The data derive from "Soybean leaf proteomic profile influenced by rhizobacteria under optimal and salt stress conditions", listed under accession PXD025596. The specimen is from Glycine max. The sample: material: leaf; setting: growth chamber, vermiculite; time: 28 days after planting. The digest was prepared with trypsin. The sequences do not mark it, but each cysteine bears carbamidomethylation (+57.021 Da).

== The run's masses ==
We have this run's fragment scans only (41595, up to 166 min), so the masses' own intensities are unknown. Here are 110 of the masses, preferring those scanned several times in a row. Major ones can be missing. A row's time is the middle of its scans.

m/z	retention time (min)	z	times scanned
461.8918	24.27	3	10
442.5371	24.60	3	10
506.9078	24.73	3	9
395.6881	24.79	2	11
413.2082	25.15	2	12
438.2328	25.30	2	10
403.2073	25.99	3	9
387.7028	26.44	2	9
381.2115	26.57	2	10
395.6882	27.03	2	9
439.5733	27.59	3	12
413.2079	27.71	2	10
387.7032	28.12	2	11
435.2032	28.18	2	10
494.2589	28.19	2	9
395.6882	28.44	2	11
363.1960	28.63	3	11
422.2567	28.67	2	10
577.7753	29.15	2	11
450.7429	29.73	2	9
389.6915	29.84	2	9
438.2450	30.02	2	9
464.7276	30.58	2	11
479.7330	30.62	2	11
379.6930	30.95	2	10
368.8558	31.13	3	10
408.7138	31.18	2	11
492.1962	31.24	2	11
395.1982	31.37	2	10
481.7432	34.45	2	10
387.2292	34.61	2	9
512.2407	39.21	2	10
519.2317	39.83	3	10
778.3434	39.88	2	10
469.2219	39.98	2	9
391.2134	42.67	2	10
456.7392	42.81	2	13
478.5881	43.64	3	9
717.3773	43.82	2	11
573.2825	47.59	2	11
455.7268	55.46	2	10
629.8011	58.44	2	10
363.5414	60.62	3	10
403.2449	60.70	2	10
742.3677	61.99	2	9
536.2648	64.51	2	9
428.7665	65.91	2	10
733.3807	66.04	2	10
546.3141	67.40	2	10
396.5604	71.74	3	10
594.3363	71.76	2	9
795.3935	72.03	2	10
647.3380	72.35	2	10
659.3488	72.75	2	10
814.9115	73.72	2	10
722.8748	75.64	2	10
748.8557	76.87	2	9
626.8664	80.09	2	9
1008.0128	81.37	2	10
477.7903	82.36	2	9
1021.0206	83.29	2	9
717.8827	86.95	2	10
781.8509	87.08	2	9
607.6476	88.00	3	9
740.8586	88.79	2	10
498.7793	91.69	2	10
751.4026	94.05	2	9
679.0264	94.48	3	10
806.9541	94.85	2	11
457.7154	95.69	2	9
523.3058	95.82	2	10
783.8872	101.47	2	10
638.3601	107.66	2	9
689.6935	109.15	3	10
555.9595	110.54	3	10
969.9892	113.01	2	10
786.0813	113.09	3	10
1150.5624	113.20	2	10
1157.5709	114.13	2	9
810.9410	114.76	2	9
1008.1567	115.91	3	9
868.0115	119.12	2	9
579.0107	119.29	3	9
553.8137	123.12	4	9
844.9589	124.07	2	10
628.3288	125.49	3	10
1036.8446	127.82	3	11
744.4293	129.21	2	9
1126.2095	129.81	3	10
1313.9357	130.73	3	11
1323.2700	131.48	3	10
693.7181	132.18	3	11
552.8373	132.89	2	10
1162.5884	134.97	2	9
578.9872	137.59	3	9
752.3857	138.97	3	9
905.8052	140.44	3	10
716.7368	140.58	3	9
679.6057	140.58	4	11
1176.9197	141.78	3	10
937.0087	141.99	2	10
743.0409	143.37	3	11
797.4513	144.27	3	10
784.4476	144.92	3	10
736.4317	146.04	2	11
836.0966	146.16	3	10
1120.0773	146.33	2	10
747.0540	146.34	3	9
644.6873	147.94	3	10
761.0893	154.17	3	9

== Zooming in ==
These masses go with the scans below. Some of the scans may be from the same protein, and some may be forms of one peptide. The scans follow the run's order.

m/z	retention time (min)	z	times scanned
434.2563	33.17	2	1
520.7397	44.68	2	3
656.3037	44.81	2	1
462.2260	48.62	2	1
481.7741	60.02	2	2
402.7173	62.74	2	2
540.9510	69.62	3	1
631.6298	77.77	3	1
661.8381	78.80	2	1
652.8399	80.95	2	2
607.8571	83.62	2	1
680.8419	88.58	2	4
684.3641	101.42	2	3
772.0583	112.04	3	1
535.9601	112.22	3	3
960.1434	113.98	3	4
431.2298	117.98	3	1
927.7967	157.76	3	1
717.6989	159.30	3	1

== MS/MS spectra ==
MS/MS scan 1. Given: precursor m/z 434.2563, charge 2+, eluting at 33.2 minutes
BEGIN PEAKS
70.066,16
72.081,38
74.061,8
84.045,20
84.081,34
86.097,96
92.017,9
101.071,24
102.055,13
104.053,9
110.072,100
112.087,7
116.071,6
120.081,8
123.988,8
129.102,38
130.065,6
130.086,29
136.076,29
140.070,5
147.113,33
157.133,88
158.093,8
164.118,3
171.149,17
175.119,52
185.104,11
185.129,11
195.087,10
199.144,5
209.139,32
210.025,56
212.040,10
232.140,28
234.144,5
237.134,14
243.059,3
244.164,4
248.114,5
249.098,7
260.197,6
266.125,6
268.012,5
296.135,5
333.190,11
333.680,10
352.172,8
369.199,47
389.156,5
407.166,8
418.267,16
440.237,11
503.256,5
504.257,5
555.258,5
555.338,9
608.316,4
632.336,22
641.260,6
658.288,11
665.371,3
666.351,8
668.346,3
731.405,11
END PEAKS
Candidate sequences:
1. AIQHGTLK (confidence 0.95)
Assigned peaks:
ion	m/z
imm. T	74.061
imm. Q-NH3	84.045
imm. K-NH3	84.081
imm. L/I	86.097
imm. Q	101.071
imm. H	110.072
y1-H2O	129.102
y1-NH3	130.086
y1	147.113
a2	157.133
b2	185.129
y2	260.197
internal HGT	296.135
y6-H2O^2	333.190
y6-NH3^2	333.680
y4	418.267
b6	608.316
y6-H2O	665.371
y6-NH3	666.351

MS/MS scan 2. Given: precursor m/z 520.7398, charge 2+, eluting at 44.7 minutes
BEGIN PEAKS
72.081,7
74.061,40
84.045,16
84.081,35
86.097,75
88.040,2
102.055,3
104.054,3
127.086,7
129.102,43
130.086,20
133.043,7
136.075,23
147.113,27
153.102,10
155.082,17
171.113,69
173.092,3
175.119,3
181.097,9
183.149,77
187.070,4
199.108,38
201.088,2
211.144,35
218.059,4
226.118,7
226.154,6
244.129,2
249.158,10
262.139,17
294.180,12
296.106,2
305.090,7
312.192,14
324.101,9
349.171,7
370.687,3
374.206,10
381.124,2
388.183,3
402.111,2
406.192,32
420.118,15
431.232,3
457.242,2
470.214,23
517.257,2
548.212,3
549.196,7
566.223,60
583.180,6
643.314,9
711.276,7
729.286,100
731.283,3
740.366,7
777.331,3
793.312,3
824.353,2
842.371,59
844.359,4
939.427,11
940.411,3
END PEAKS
Candidate sequences:
1. TPLYCGSDK (confidence 0.99)
Assigned peaks:
ion	m/z
a1	74.061
imm. K-NH3	84.081
imm. L/I	86.097
imm. D	88.040
y1-H2O	129.102
y1-NH3	130.086
imm. C(cam)	133.043
imm. Y	136.075
y1	147.113
a2	171.113
b2-H2O	181.097
internal PL-CO	183.149
b2	199.108
internal PL	211.144
internal CG	218.059
y2-H2O	244.129
y2	262.139
b3-H2O	294.180
internal YC-CO	296.106
internal CGS	305.090
b3	312.192
internal YC	324.101
y3	349.171
internal PLY	374.206
internal YCG	381.124
y4-H2O	388.183
y4	406.192
internal CGSD	420.118
b4-H2O	457.242
y8^2	470.214
y5-H2O	548.212
y5-NH3	549.196
y5	566.223
y6-H2O	711.276
y6	729.286
y7-H2O	824.353
y7	842.371
y8	939.427

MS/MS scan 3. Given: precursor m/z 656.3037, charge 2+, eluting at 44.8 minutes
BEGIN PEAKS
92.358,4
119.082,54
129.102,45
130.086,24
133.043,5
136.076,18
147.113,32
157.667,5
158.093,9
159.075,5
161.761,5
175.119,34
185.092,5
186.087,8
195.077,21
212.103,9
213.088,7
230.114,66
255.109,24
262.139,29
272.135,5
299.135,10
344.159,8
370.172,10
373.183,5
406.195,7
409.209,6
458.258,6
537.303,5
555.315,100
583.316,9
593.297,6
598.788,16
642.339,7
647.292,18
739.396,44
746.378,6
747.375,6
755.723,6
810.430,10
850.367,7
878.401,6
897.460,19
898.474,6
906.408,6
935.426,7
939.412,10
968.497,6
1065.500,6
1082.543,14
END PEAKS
Against scan 2, the neutral mass is about 271.13 Da heavier. The peaks in common include scan 2's y1, y2, y4 and y8. Shifted by that mass: scan 2's b3 to 583.316 (b5 here).
Candidate sequences:
1. DRTPLYCGSDK (confidence 0.99)
Assigned peaks:
ion	m/z
y1-H2O	129.102
y1-NH3	130.086
imm. C(cam)	133.043
imm. Y	136.076
y1	147.113
b2-NH3	255.109
y2	262.139
b2	272.135
b3	373.183
y4	406.195
b5	583.316
y10^2	598.788
precursor-H2O^2	647.292
b6	746.378
b7	906.408
y8	939.412
Probably mixed in: TQNASAPSPPVDK, charge 2, m/z 656.33; its peaks: b2 230.114, y4 458.258, y5 555.315, y6 642.339, y7 739.396, y8 810.430, y9 897.460, y10 968.497, y11 1082.543

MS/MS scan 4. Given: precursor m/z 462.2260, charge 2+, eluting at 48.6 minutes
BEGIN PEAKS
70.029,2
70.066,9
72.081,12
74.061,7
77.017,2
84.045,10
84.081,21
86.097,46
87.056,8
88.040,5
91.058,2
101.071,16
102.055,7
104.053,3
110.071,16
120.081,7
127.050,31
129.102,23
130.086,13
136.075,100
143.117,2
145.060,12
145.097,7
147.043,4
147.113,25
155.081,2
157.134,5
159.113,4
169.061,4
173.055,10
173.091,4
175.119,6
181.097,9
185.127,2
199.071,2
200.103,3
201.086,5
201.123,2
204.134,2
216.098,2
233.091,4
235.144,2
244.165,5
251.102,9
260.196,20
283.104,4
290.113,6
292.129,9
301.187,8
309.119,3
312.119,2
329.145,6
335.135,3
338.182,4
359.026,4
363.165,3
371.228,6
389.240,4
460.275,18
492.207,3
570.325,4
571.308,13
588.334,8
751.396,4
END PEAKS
Candidate sequences:
1. GDYQAELK (confidence 0.99)
Assigned peaks:
ion	m/z
imm. E-H2O	84.045
imm. K-NH3	84.081
imm. L/I	86.097
imm. D	88.040
imm. Q	101.071
imm. E	102.055
y1-H2O	129.102
y1-NH3	130.086
imm. Y	136.075
a2	145.060
y1	147.113
b2	173.055
internal AE-CO	173.091
internal QA	200.103
internal AE	201.086
y2	260.196
internal YQ	292.129
internal QAE	329.145
internal YQA	363.165
y3-H2O	371.228
y3	389.240
y4	460.275
internal YQAE	492.207
y5-H2O	570.325
y5-NH3	571.308
y5	588.334
y6	751.396

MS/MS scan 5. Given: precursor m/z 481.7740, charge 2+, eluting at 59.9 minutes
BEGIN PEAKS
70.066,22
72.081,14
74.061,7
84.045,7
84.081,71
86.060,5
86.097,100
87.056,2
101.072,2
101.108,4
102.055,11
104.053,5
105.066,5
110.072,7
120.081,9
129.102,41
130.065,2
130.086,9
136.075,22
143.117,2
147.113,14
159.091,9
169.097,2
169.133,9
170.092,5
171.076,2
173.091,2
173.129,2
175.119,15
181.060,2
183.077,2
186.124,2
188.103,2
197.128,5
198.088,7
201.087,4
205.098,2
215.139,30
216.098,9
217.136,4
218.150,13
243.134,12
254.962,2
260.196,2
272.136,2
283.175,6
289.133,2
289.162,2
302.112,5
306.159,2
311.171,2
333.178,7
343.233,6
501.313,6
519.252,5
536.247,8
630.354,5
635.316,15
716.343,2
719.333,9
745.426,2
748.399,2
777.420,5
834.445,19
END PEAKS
Candidate sequences:
1. KGFELVNR (confidence 0.99)
Assigned peaks:
ion	m/z
imm. V	72.081
imm. E-H2O	84.045
imm. K-NH3	84.081
imm. L/I	86.097
imm. N	87.056
a1	101.108
imm. E	102.055
imm. F	120.081
b2-NH3	169.097
y1	175.119
b2	186.124
y2-NH3	272.136
y2	289.162
y4	501.313
y5	630.354
y6	777.420
y7	834.445

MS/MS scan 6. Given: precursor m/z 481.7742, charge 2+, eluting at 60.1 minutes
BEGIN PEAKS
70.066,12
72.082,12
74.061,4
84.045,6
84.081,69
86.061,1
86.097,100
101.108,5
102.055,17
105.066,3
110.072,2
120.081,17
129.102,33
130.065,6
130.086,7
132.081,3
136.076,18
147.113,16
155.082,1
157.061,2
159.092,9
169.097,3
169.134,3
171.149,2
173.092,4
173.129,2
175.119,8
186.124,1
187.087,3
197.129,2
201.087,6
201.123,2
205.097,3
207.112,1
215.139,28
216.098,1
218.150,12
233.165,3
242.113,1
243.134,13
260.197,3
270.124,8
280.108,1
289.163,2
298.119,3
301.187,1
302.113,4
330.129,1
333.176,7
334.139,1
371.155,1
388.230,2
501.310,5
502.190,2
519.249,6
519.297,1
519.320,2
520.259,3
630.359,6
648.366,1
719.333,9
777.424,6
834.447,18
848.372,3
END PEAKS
Same precursor as scan 5 and at about the same time. Shared peaks include scan 5's b2, y1, y2, y4, y5, y6 and y7.
Candidate sequences:
1. KGFELVNR (confidence 0.99)
Assigned peaks:
ion	m/z
imm. V	72.082
imm. E-H2O	84.045
imm. K-NH3	84.081
imm. L/I	86.097
a1	101.108
imm. E	102.055
imm. F	120.081
b2-NH3	169.097
y1	175.119
b2	186.124
y2	289.163
internal GFE	334.139
y3	388.230
y4	501.310
y5	630.359
y6	777.424
y7	834.447

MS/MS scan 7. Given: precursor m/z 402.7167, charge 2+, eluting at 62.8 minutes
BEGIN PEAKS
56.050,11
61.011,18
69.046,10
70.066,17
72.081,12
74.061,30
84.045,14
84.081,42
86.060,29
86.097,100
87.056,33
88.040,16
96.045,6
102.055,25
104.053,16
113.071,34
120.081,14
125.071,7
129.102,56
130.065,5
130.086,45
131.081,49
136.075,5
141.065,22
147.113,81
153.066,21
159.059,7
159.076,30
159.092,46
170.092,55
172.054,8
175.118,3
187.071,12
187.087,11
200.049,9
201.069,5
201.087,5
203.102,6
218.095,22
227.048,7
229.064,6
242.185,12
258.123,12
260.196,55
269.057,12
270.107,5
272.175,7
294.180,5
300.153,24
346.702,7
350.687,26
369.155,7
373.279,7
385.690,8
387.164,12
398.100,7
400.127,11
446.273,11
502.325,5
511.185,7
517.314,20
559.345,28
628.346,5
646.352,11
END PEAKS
Candidate sequences:
1. GTEAWLK (confidence 0.90)
Assigned peaks:
ion	m/z
imm. T	74.061
imm. E-H2O	84.045
imm. K-NH3	84.081
imm. L/I	86.097
imm. E	102.055
y1-H2O	129.102
y1-NH3	130.086
a2	131.081
b2-H2O	141.065
y1	147.113
b2	159.076
imm. W	159.092
y2-H2O	242.185
y2	260.196
b3-H2O	270.107
internal EAW-H2O	369.155
internal EAW	387.164
y3	446.273
y4	517.314
y5-H2O	628.346
y5	646.352

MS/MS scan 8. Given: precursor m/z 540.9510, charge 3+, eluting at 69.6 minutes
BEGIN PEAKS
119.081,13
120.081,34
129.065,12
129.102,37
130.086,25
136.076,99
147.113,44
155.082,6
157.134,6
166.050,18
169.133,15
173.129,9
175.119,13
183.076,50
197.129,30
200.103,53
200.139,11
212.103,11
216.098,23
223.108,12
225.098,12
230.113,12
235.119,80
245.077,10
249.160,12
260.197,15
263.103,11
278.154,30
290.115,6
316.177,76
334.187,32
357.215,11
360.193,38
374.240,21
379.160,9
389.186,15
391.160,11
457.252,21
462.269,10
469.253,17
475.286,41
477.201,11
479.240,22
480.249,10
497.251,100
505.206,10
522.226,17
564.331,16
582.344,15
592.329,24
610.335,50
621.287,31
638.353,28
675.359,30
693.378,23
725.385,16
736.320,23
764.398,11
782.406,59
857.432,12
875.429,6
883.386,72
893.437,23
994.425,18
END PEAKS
Candidate sequences:
1. HPVYITQGSYTNIK (confidence 0.99)
Assigned peaks:
ion	m/z
y1-H2O	129.102
y1-NH3	130.086
imm. Y	136.076
y1	147.113
internal PV-CO	169.133
internal PV	197.129
internal TQ-H2O	212.103
internal TN	216.098
internal TQ	230.113
b2	235.119
y2	260.197
b3-H2O	316.177
b3	334.187
y3-NH3	357.215
internal PVY	360.193
y3	374.240
internal YTN	379.160
a4	469.253
y4	475.286
b4-H2O	479.240
b4	497.251
a5	582.344
b5-H2O	592.329
b5	610.335
y5	638.353
b6-H2O	693.378
y6	725.385
y7-H2O	764.398
y7	782.406
y8-NH3	893.437

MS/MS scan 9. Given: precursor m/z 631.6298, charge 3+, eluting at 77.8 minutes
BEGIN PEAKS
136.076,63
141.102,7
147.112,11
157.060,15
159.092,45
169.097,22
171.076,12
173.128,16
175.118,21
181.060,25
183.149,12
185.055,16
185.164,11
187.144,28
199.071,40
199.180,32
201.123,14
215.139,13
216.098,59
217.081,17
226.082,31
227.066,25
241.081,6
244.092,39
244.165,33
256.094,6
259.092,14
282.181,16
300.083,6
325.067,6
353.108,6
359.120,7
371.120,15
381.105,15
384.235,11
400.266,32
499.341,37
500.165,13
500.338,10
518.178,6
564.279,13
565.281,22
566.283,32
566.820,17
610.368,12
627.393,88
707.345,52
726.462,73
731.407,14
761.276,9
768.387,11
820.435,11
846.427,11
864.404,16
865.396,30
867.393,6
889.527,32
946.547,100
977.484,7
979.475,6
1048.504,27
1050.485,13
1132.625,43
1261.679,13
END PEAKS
Candidate sequences:
1. NEDGSEEWGYVQVRPK (confidence 0.99)
Assigned peaks:
ion	m/z
imm. Y	136.076
y1	147.112
imm. W	159.092
internal SE-H2O	199.071
a2	216.098
internal SE	217.081
b2-H2O	226.082
b2-NH3	227.066
internal EE-H2O	241.081
b2	244.092
y2	244.165
internal EE	259.092
b3	359.120
internal QVR	384.235
y3	400.266
y9^2	566.820
y5-NH3	610.368
y5	627.393
y6	726.462
y7	889.527
y8	946.547
y9	1132.625
y10	1261.679

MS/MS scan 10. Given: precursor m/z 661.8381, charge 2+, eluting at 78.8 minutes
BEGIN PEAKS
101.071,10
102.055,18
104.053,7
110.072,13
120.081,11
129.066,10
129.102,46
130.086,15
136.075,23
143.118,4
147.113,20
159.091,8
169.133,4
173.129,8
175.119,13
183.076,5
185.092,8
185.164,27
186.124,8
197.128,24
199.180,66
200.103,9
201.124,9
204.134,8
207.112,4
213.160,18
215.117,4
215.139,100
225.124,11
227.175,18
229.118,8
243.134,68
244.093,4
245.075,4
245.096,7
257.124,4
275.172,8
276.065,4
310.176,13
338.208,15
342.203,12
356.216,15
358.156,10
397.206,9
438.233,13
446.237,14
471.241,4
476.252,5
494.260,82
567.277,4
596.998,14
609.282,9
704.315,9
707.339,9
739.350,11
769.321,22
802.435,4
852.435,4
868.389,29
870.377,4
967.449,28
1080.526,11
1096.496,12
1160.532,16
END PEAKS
Candidate sequences:
1. EIIVVCDPSYK (confidence 0.99)
Assigned peaks:
ion	m/z
a1	102.055
y1-H2O	129.102
y1-NH3	130.086
imm. Y	136.075
y1	147.113
internal PS	185.092
internal IV-CO	185.164
internal IV	213.160
a2	215.139
b2-H2O	225.124
b2	243.134
internal CD	276.065
y2	310.176
b3-H2O	338.208
b3	356.216
y3	397.206
y4-H2O	476.252
y4	494.260
y5	609.282
y6	769.321
y7	868.389
y8	967.449
y9	1080.526
Probably mixed in: IIDEIATEYAGK, charge 2, m/z 661.84; its peaks: y2 204.134, b2 227.175, y3 275.172, b3 342.203, y4 438.233, b4 471.241, y5 567.277

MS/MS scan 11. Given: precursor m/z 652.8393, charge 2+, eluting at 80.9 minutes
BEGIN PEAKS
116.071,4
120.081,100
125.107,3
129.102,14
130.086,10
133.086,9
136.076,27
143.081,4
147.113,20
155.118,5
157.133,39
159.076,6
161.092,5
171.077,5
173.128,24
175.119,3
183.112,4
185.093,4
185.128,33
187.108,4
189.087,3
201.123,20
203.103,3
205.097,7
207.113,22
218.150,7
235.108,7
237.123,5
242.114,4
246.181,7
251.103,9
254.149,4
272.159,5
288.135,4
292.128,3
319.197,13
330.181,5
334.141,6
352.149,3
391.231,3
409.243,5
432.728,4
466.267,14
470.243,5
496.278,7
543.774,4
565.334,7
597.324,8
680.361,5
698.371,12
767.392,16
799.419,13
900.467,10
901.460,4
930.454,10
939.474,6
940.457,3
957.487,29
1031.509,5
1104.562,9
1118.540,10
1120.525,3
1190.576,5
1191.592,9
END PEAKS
Candidate sequences:
1. LSFGTTTTSYVK (confidence 0.99)
Assigned peaks:
ion	m/z
imm. F	120.081
y1-H2O	129.102
y1-NH3	130.086
imm. Y	136.076
y1	147.113
internal GT	159.076
internal TS-CO	161.092
internal TS-H2O	171.077
a2	173.128
b2-H2O	183.112
internal TT-H2O	185.093
internal TS	189.087
b2	201.123
internal TT	203.103
internal FG	205.097
internal SF-CO	207.113
internal SF	235.108
y2	246.181
internal SY	251.103
internal SFG	292.128
b3-H2O	330.181
internal TSY-H2O	334.141
internal TSY	352.149
y3-H2O	391.231
y3	409.243
y9-H2O^2	470.243
y4	496.278
y10-H2O^2	543.774
y5	597.324
y6-H2O	680.361
y6	698.371
y7	799.419
y8	900.467
y9-H2O	939.474
y9-NH3	940.457
y9	957.487
y10	1104.562
y11	1191.592
Probably mixed in: IASTYSDVFTAK, charge 2, m/z 651.83; its peaks: b2 185.128, y2 218.150, b3 272.159, y3 319.197, y4 466.267, y5 565.334, y7 767.392, y8 930.454, y9 1031.509, y10 1118.540

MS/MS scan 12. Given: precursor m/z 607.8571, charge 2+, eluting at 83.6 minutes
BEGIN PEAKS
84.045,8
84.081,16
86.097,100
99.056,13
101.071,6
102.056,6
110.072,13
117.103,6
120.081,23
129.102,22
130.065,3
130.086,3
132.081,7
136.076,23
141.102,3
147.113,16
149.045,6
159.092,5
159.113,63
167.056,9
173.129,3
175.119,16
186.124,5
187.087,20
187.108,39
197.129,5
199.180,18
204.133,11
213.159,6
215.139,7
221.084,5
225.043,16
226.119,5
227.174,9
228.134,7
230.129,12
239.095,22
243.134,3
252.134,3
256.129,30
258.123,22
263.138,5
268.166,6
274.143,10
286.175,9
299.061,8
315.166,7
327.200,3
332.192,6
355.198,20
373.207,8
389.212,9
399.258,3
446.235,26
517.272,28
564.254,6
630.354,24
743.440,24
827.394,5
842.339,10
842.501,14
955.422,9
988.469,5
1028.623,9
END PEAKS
Candidate sequences:
1. SVSVVLLAGGQGK (confidence 0.99)
Assigned peaks:
ion	m/z
imm. Q-NH3	84.045
imm. K-NH3	84.081
imm. L/I	86.097
imm. Q	101.071
y1-H2O	129.102
y1-NH3	130.086
y1	147.113
a2	159.113
y2-H2O	186.124
b2	187.108
internal LL-CO	199.180
y2	204.133
internal VL	213.159
internal LL	227.174
b3-H2O	256.129
internal VSV-H2O	268.166
internal VSV	286.175
y3-NH3	315.166
y3	332.192
b4-H2O	355.198
b4	373.207
y4	389.212
internal SVVL	399.258
y5	446.235
y6	517.272
y7	630.354
y8	743.440
y9	842.501

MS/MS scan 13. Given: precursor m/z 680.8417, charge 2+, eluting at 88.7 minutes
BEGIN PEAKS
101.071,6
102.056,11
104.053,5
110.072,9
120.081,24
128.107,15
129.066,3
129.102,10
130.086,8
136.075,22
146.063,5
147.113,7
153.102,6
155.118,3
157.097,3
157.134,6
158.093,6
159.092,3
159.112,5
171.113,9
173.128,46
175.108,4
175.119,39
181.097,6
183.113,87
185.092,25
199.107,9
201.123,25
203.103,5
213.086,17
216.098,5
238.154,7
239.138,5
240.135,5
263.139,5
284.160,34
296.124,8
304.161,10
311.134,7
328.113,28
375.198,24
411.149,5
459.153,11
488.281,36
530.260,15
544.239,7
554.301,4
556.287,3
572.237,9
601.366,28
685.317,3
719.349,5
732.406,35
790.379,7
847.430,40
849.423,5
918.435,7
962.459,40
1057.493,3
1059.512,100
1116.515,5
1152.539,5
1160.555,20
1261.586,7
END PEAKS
Candidate sequences:
1. VTTPDDMLLAER (confidence 0.99)
Assigned peaks:
ion	m/z
imm. E	102.056
imm. M	104.053
y1-NH3	158.093
internal TP-CO	171.113
a2	173.128
internal TT-CO	175.108
y1	175.119
internal TP-H2O	181.097
b2-H2O	183.113
internal PD-CO	185.092
internal TP	199.107
b2	201.123
internal TT	203.103
internal PD	213.086
b3-H2O	284.160
y2	304.161
internal PDD	328.113
y3	375.198
internal PDDM	459.153
y4	488.281
y9^2	530.260
internal PDDML	572.237
y5	601.366
internal PDDMLL	685.317
y6	732.406
y7	847.430
y8	962.459
y9	1059.512
y10	1160.555

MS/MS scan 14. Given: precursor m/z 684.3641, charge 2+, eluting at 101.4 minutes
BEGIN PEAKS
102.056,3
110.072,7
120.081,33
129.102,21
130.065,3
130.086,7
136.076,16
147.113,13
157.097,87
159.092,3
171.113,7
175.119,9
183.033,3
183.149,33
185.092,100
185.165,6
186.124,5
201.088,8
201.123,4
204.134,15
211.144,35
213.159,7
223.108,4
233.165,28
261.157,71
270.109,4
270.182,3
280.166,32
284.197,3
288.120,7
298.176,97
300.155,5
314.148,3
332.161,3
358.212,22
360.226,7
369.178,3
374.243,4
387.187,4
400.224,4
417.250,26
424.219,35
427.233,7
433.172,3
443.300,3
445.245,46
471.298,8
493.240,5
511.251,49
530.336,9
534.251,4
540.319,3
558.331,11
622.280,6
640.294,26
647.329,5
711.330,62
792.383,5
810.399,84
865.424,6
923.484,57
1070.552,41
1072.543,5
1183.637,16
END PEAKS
Candidate sequences:
1. SPLFIVAESYGGK (confidence 0.99)
Assigned peaks:
ion	m/z
imm. E	102.056
imm. F	120.081
y1-H2O	129.102
y1-NH3	130.086
imm. Y	136.076
y1	147.113
a2	157.097
internal VA	171.113
internal PL-CO	183.149
b2	185.092
internal IV-CO	185.165
y2-H2O	186.124
internal AE	201.088
y2	204.134
internal PL	211.144
internal IV	213.159
y3	261.157
internal AES-H2O	270.109
a3	270.182
b3-H2O	280.166
internal IVA	284.197
internal AES	288.120
b3	298.176
internal VAE	300.155
internal PLF	358.212
internal FIV	360.226
internal LFI	374.243
internal VAES	387.187
a4	417.250
y4	424.219
b4-H2O	427.233
b4	445.245
internal PLFI	471.298
y5-H2O	493.240
y5	511.251
a5	530.336
b5-H2O	540.319
b5	558.331
y6-H2O	622.280
y6	640.294
y7	711.330
y8-H2O	792.383
y8	810.399
y9	923.484
y10	1070.552
y11	1183.637

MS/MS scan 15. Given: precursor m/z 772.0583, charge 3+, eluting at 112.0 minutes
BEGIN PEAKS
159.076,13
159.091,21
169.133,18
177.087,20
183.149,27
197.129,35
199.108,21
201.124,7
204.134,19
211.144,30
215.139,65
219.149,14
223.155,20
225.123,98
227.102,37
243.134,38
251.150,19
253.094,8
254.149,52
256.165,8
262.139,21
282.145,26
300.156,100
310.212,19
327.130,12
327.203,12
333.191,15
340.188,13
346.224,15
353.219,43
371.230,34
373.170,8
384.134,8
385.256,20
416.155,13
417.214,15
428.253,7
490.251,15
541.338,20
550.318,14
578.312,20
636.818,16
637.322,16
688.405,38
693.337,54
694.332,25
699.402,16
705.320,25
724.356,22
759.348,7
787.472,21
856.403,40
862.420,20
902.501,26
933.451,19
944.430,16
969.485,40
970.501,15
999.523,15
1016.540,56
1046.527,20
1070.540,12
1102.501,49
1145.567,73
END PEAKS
Candidate sequences:
1. KADLLFVDNPVGTGYSFVEDK (confidence 0.99)
Assigned peaks:
ion	m/z
y2	262.139
y3-H2O	373.170
b4	428.253
y4	490.251
b5	541.338
y5	637.322
b6	688.405
y6	724.356
b7	787.472
b8	902.501
y8	944.430
b9-NH3	999.523
b9	1016.540
y10	1102.501

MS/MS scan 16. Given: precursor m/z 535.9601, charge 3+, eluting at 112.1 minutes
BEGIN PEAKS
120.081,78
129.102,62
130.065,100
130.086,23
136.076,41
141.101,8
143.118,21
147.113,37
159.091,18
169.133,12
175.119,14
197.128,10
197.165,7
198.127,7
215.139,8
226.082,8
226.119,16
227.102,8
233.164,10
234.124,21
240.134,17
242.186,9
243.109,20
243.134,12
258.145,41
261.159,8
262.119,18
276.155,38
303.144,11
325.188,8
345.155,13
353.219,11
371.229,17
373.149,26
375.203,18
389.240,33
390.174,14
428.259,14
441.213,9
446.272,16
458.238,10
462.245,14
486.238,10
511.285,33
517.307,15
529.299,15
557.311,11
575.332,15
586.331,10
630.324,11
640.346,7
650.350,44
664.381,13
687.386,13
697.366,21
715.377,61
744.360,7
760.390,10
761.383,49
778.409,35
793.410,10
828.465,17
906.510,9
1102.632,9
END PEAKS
Candidate sequences:
1. KLEWTGLQNFLEK (confidence 0.99)
Assigned peaks:
ion	m/z
imm. F	120.081
y1-H2O	129.102
y1-NH3	130.086
y1	147.113
imm. W	159.091
internal LE-CO	215.139
internal FL-CO	233.164
internal NF-CO	234.124
b2	242.186
internal QN	243.109
internal LE	243.134
y2-H2O	258.145
internal FL	261.159
internal NF	262.119
y2	276.155
internal WTG	345.155
b3-H2O	353.219
b3	371.229
internal NFL	375.203
y3	389.240
internal QNF	390.174
internal WTGL	458.238
b4	557.311
b5-H2O	640.346
y5	650.350
a6	687.386
b6-H2O	697.366
b6	715.377
y6-NH3	761.383
y6	778.409
b7	828.465
Probably mixed in: IPQVHIPEKPVLEFASALR, charge 4, m/z 536.81; its peaks: y1 175.119, y4 446.272, y5 517.307, b5 575.332, y6 664.381, y8 906.510, y10 1102.632

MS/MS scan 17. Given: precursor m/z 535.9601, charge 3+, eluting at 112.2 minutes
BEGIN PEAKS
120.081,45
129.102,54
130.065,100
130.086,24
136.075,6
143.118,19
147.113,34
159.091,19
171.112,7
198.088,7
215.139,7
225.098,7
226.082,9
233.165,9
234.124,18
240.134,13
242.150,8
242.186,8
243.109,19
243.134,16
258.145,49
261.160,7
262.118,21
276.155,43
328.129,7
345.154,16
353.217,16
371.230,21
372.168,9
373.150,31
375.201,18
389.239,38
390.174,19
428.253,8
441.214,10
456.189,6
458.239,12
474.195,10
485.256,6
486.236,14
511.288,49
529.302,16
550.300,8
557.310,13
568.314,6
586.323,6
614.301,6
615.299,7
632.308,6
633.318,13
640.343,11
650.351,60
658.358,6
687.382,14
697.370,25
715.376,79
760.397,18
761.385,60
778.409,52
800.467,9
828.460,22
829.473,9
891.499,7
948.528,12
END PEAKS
Same precursor as scan 16 and at about the same time. Recurring here: that scan's b4, b6, b7, y1, y2, y3, y5 and y6.
Candidate sequences:
1. KLEWTGLQNFLEK (confidence 0.99)
Assigned peaks:
ion	m/z
imm. F	120.081
y1-H2O	129.102
y1-NH3	130.086
internal GL-CO	143.118
y1	147.113
imm. W	159.091
internal GL	171.112
internal LE-CO	215.139
internal FL-CO	233.165
internal NF-CO	234.124
internal LQ	242.150
b2	242.186
internal QN	243.109
internal LE	243.134
y2-H2O	258.145
internal FL	261.160
internal NF	262.118
y2	276.155
internal WTG	345.154
b3-H2O	353.217
b3	371.230
internal NFL	375.201
y3	389.239
internal QNF	390.174
internal WTGL	458.239
internal EWTG	474.195
b4	557.310
y5-NH3	633.318
b5-H2O	640.343
y5	650.351
b5	658.358
a6	687.382
b6-H2O	697.370
b6	715.376
y6-H2O	760.397
y6-NH3	761.385
y6	778.409
a7	800.467
b7	828.460
y7	891.499

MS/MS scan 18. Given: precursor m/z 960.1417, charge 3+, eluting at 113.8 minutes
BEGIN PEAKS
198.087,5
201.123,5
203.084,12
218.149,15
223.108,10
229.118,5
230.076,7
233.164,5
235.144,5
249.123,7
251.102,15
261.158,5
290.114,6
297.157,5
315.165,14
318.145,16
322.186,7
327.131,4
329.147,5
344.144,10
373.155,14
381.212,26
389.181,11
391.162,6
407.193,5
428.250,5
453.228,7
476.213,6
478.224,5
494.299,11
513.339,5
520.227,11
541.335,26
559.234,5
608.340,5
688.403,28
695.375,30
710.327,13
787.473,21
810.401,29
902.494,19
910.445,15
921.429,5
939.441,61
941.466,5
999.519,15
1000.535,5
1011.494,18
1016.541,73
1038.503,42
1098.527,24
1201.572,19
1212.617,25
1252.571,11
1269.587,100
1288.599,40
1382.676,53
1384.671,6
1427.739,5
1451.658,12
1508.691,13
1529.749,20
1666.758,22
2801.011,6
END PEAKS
Candidate sequences:
1. KADLLFVDNPVGTGYSYVEDSNLYAK (confidence 0.99)
Assigned peaks:
ion	m/z
y2-NH3	201.123
y2	218.149
internal YS-CO	223.108
internal DL	229.118
internal DN	230.076
internal LF-CO	233.164
internal YS	251.102
internal LF	261.158
b3-H2O	297.157
b3	315.165
internal DNP	327.131
internal VDN	329.147
internal VED	344.144
y3	381.212
b4	428.250
internal FVDN	476.213
y4	494.299
a5	513.339
b5	541.335
y5	608.340
b6	688.403
y6	695.375
b7	787.473
y7	810.401
b8	902.494
y8-H2O	921.429
y8	939.441
b9-NH3	999.519
b9	1016.541
y9	1038.503
y10	1201.572
y11	1288.599
b14	1427.739
y12	1451.658
y13	1508.691
y15	1666.758
Probably mixed in: MASTFIGNSTSIQEMFR, charge 2, m/z 960.45; its peaks: b2 203.084, b3 290.114, y2 322.186, b4 391.162, y3 453.228, y5 710.327, y7 910.445, y8 1011.494, y9 1098.527, y11 1269.587, y12 1382.676, y13 1529.749

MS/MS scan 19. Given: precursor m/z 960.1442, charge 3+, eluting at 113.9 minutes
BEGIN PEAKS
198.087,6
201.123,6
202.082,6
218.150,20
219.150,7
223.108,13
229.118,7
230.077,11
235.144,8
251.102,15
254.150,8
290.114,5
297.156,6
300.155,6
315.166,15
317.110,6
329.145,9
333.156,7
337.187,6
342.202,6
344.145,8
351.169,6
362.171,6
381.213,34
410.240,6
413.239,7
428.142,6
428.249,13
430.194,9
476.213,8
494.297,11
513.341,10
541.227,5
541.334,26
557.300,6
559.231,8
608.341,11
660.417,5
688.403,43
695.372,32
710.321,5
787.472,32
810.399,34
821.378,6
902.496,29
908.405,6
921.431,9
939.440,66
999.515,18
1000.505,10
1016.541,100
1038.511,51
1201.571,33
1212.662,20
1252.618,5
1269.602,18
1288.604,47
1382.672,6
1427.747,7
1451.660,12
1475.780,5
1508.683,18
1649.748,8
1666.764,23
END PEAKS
Same precursor as scan 18 and at about the same time. Recurring here: scan 18's y7, y8, y9, y10, y11, y12, y13 and y15.
Candidate sequences:
1. KADLLFVDNPVGTGYSYVEDSNLYAK (confidence 0.99)
Assigned peaks:
ion	m/z
y2-NH3	201.123
internal SN	202.082
y2	218.150
internal YS-CO	223.108
internal DL	229.118
internal DN	230.077
internal YS	251.102
internal PVG	254.150
b3-H2O	297.156
internal ADL	300.155
b3	315.166
internal DSN	317.110
internal VDN	329.145
internal DLL	342.202
internal VED	344.145
internal FVD	362.171
y3	381.213
b4-H2O	410.240
internal ADLL	413.239
b4	428.249
internal DSNL	430.194
internal FVDN	476.213
y4	494.297
a5	513.341
b5	541.334
b10^2	557.300
y5	608.341
b6	688.403
y6	695.372
b7	787.472
y7	810.399
b8	902.496
y8-H2O	921.431
y8	939.440
b9-NH3	999.515
b9	1016.541
y9	1038.511
y10	1201.571
b11	1212.662
y11	1288.604
b14	1427.747
y12	1451.660
y13	1508.683
y15	1666.764

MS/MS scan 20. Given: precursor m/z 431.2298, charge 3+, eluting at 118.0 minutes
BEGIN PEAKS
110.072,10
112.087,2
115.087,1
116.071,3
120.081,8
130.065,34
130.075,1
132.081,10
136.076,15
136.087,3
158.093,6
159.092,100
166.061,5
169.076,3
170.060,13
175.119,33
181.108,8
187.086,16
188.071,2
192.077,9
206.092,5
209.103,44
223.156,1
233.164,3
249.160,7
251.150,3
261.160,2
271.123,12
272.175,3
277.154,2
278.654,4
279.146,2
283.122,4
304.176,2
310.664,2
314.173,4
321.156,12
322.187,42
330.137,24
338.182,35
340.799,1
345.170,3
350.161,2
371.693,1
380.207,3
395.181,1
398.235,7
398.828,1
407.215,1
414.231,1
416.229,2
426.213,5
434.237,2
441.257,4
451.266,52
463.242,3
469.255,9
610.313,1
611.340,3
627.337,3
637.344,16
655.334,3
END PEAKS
Candidate sequences:
1. AHLFWWLYR (confidence 0.99)
Assigned peaks:
ion	m/z
imm. H	110.072
imm. R-NH3	112.087
imm. F	120.081
imm. Y	136.076
y1-NH3	158.093
imm. W	159.092
y1	175.119
a2	181.108
b2	209.103
internal HL-CO	223.156
internal LF-CO	233.164
internal LY-CO	249.160
internal HL	251.150
internal LF	261.160
internal LY	277.154
b3-H2O	304.176
y4-NH3^2	310.664
y2-NH3	321.156
b3	322.187
y2	338.182
y3-NH3	434.237
a4	441.257
y3	451.266
b4	469.255
a5	627.337
y4	637.344
b5	655.334

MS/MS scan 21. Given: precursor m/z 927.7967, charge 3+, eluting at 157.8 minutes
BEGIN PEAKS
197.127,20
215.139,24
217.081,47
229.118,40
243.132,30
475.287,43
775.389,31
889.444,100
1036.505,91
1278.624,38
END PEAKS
Candidate sequences:
1. TDEEATTDLTTLLVELFNNDASLQK (confidence 0.90)
Assigned peaks:
ion	m/z
internal LT-H2O	197.127
internal LT	215.139
b2	217.081
internal DL	229.118
internal EL	243.132
y4	475.287
y7	775.389
y8	889.444
y9	1036.505
y11	1278.624

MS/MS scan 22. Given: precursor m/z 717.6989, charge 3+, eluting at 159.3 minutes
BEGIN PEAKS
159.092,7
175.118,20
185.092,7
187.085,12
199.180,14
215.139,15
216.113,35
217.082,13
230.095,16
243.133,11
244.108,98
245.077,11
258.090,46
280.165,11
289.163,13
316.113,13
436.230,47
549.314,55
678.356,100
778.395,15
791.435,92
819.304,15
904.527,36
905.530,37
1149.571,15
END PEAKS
Candidate sequences:
1. TDDEAATDLTTLLIELFNR (confidence 0.99)
Assigned peaks:
ion	m/z
y1	175.118
internal LT	215.139
b2	217.082
internal IE	243.133
internal DE	245.077
y2	289.163
internal DEA	316.113
y3	436.230
y4	549.314
y5	678.356
y6	791.435
b8	819.304
y7	904.527
y7+i	905.530

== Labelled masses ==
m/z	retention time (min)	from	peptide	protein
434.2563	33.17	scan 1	AIQHGTLK	Carboxypeptidase (I1M4G0)
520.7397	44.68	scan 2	TPLYCGSDK	Carboxypeptidase (I1M4G0)
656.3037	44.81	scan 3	DRTPLYCGSDK	Carboxypeptidase (I1M4G0)
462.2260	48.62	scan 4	GDYQAELK	2-C-methyl-D-erythritol 4-phosphate cytidylyltransferase, chloroplastic (K7MJ68)
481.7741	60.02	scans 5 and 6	KGFELVNR	2-C-methyl-D-erythritol 4-phosphate cytidylyltransferase, chloroplastic (K7MJ68)
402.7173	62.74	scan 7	GTEAWLK	Carboxypeptidase (I1M4G0)
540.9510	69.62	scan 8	HPVYITQGSYTNIK	2-C-methyl-D-erythritol 4-phosphate cytidylyltransferase, chloroplastic (K7MJ68)
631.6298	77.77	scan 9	NEDGSEEWGYVQVRPK	Carboxypeptidase (I1M4G0)
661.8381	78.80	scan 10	EIIVVCDPSYK	2-C-methyl-D-erythritol 4-phosphate cytidylyltransferase, chloroplastic (K7MJ68)
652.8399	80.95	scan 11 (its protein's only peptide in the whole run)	LSFGTTTTSYVK	Peptidase A1 domain-containing protein (I1KYC4) (rests on one peptide)
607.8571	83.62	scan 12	SVSVVLLAGGQGK	2-C-methyl-D-erythritol 4-phosphate cytidylyltransferase, chloroplastic (K7MJ68)
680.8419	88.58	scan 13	VTTPDDMLLAER	2-C-methyl-D-erythritol 4-phosphate cytidylyltransferase, chloroplastic (K7MJ68)
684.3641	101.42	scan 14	SPLFIVAESYGGK	Carboxypeptidase (I1M4G0)
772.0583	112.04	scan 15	KADLLFVDNPVGTGYSFVEDK	a variant or close relative of Carboxypeptidase (I1M4G0)
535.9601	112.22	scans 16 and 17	KLEWTGLQNFLEK	Carboxypeptidase (I1M4G0)
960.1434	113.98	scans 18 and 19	KADLLFVDNPVGTGYSYVEDSNLYAK	Carboxypeptidase (I1M4G0)
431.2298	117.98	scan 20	AHLFWWLYR	Carboxypeptidase (I1M4G0)
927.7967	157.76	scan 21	TDEEATTDLTTLLVELFNNDASLQK	Carboxypeptidase (I1M4G0)
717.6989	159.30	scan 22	TDDEAATDLTTLLIELFNR	a variant or close relative of Carboxypeptidase (I1M4G0)

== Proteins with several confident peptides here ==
- Scans 1, 2, 3, 7, 9, 14, 15, 16, 17, 18, 19, 20, 21 and 22: 12 peptides of Carboxypeptidase (LOC100794318, I1M4G0) or of its close relatives.
- Scans 4, 5, 6, 8, 10, 12 and 13: 6 peptides of 2-C-methyl-D-erythritol 4-phosphate cytidylyltransferase, chloroplastic (GLYMA_17G002400, K7MJ68). These scans cover residues 76-88, 122-132, 140-147, 239-246 and 263-288 of its 304 residues.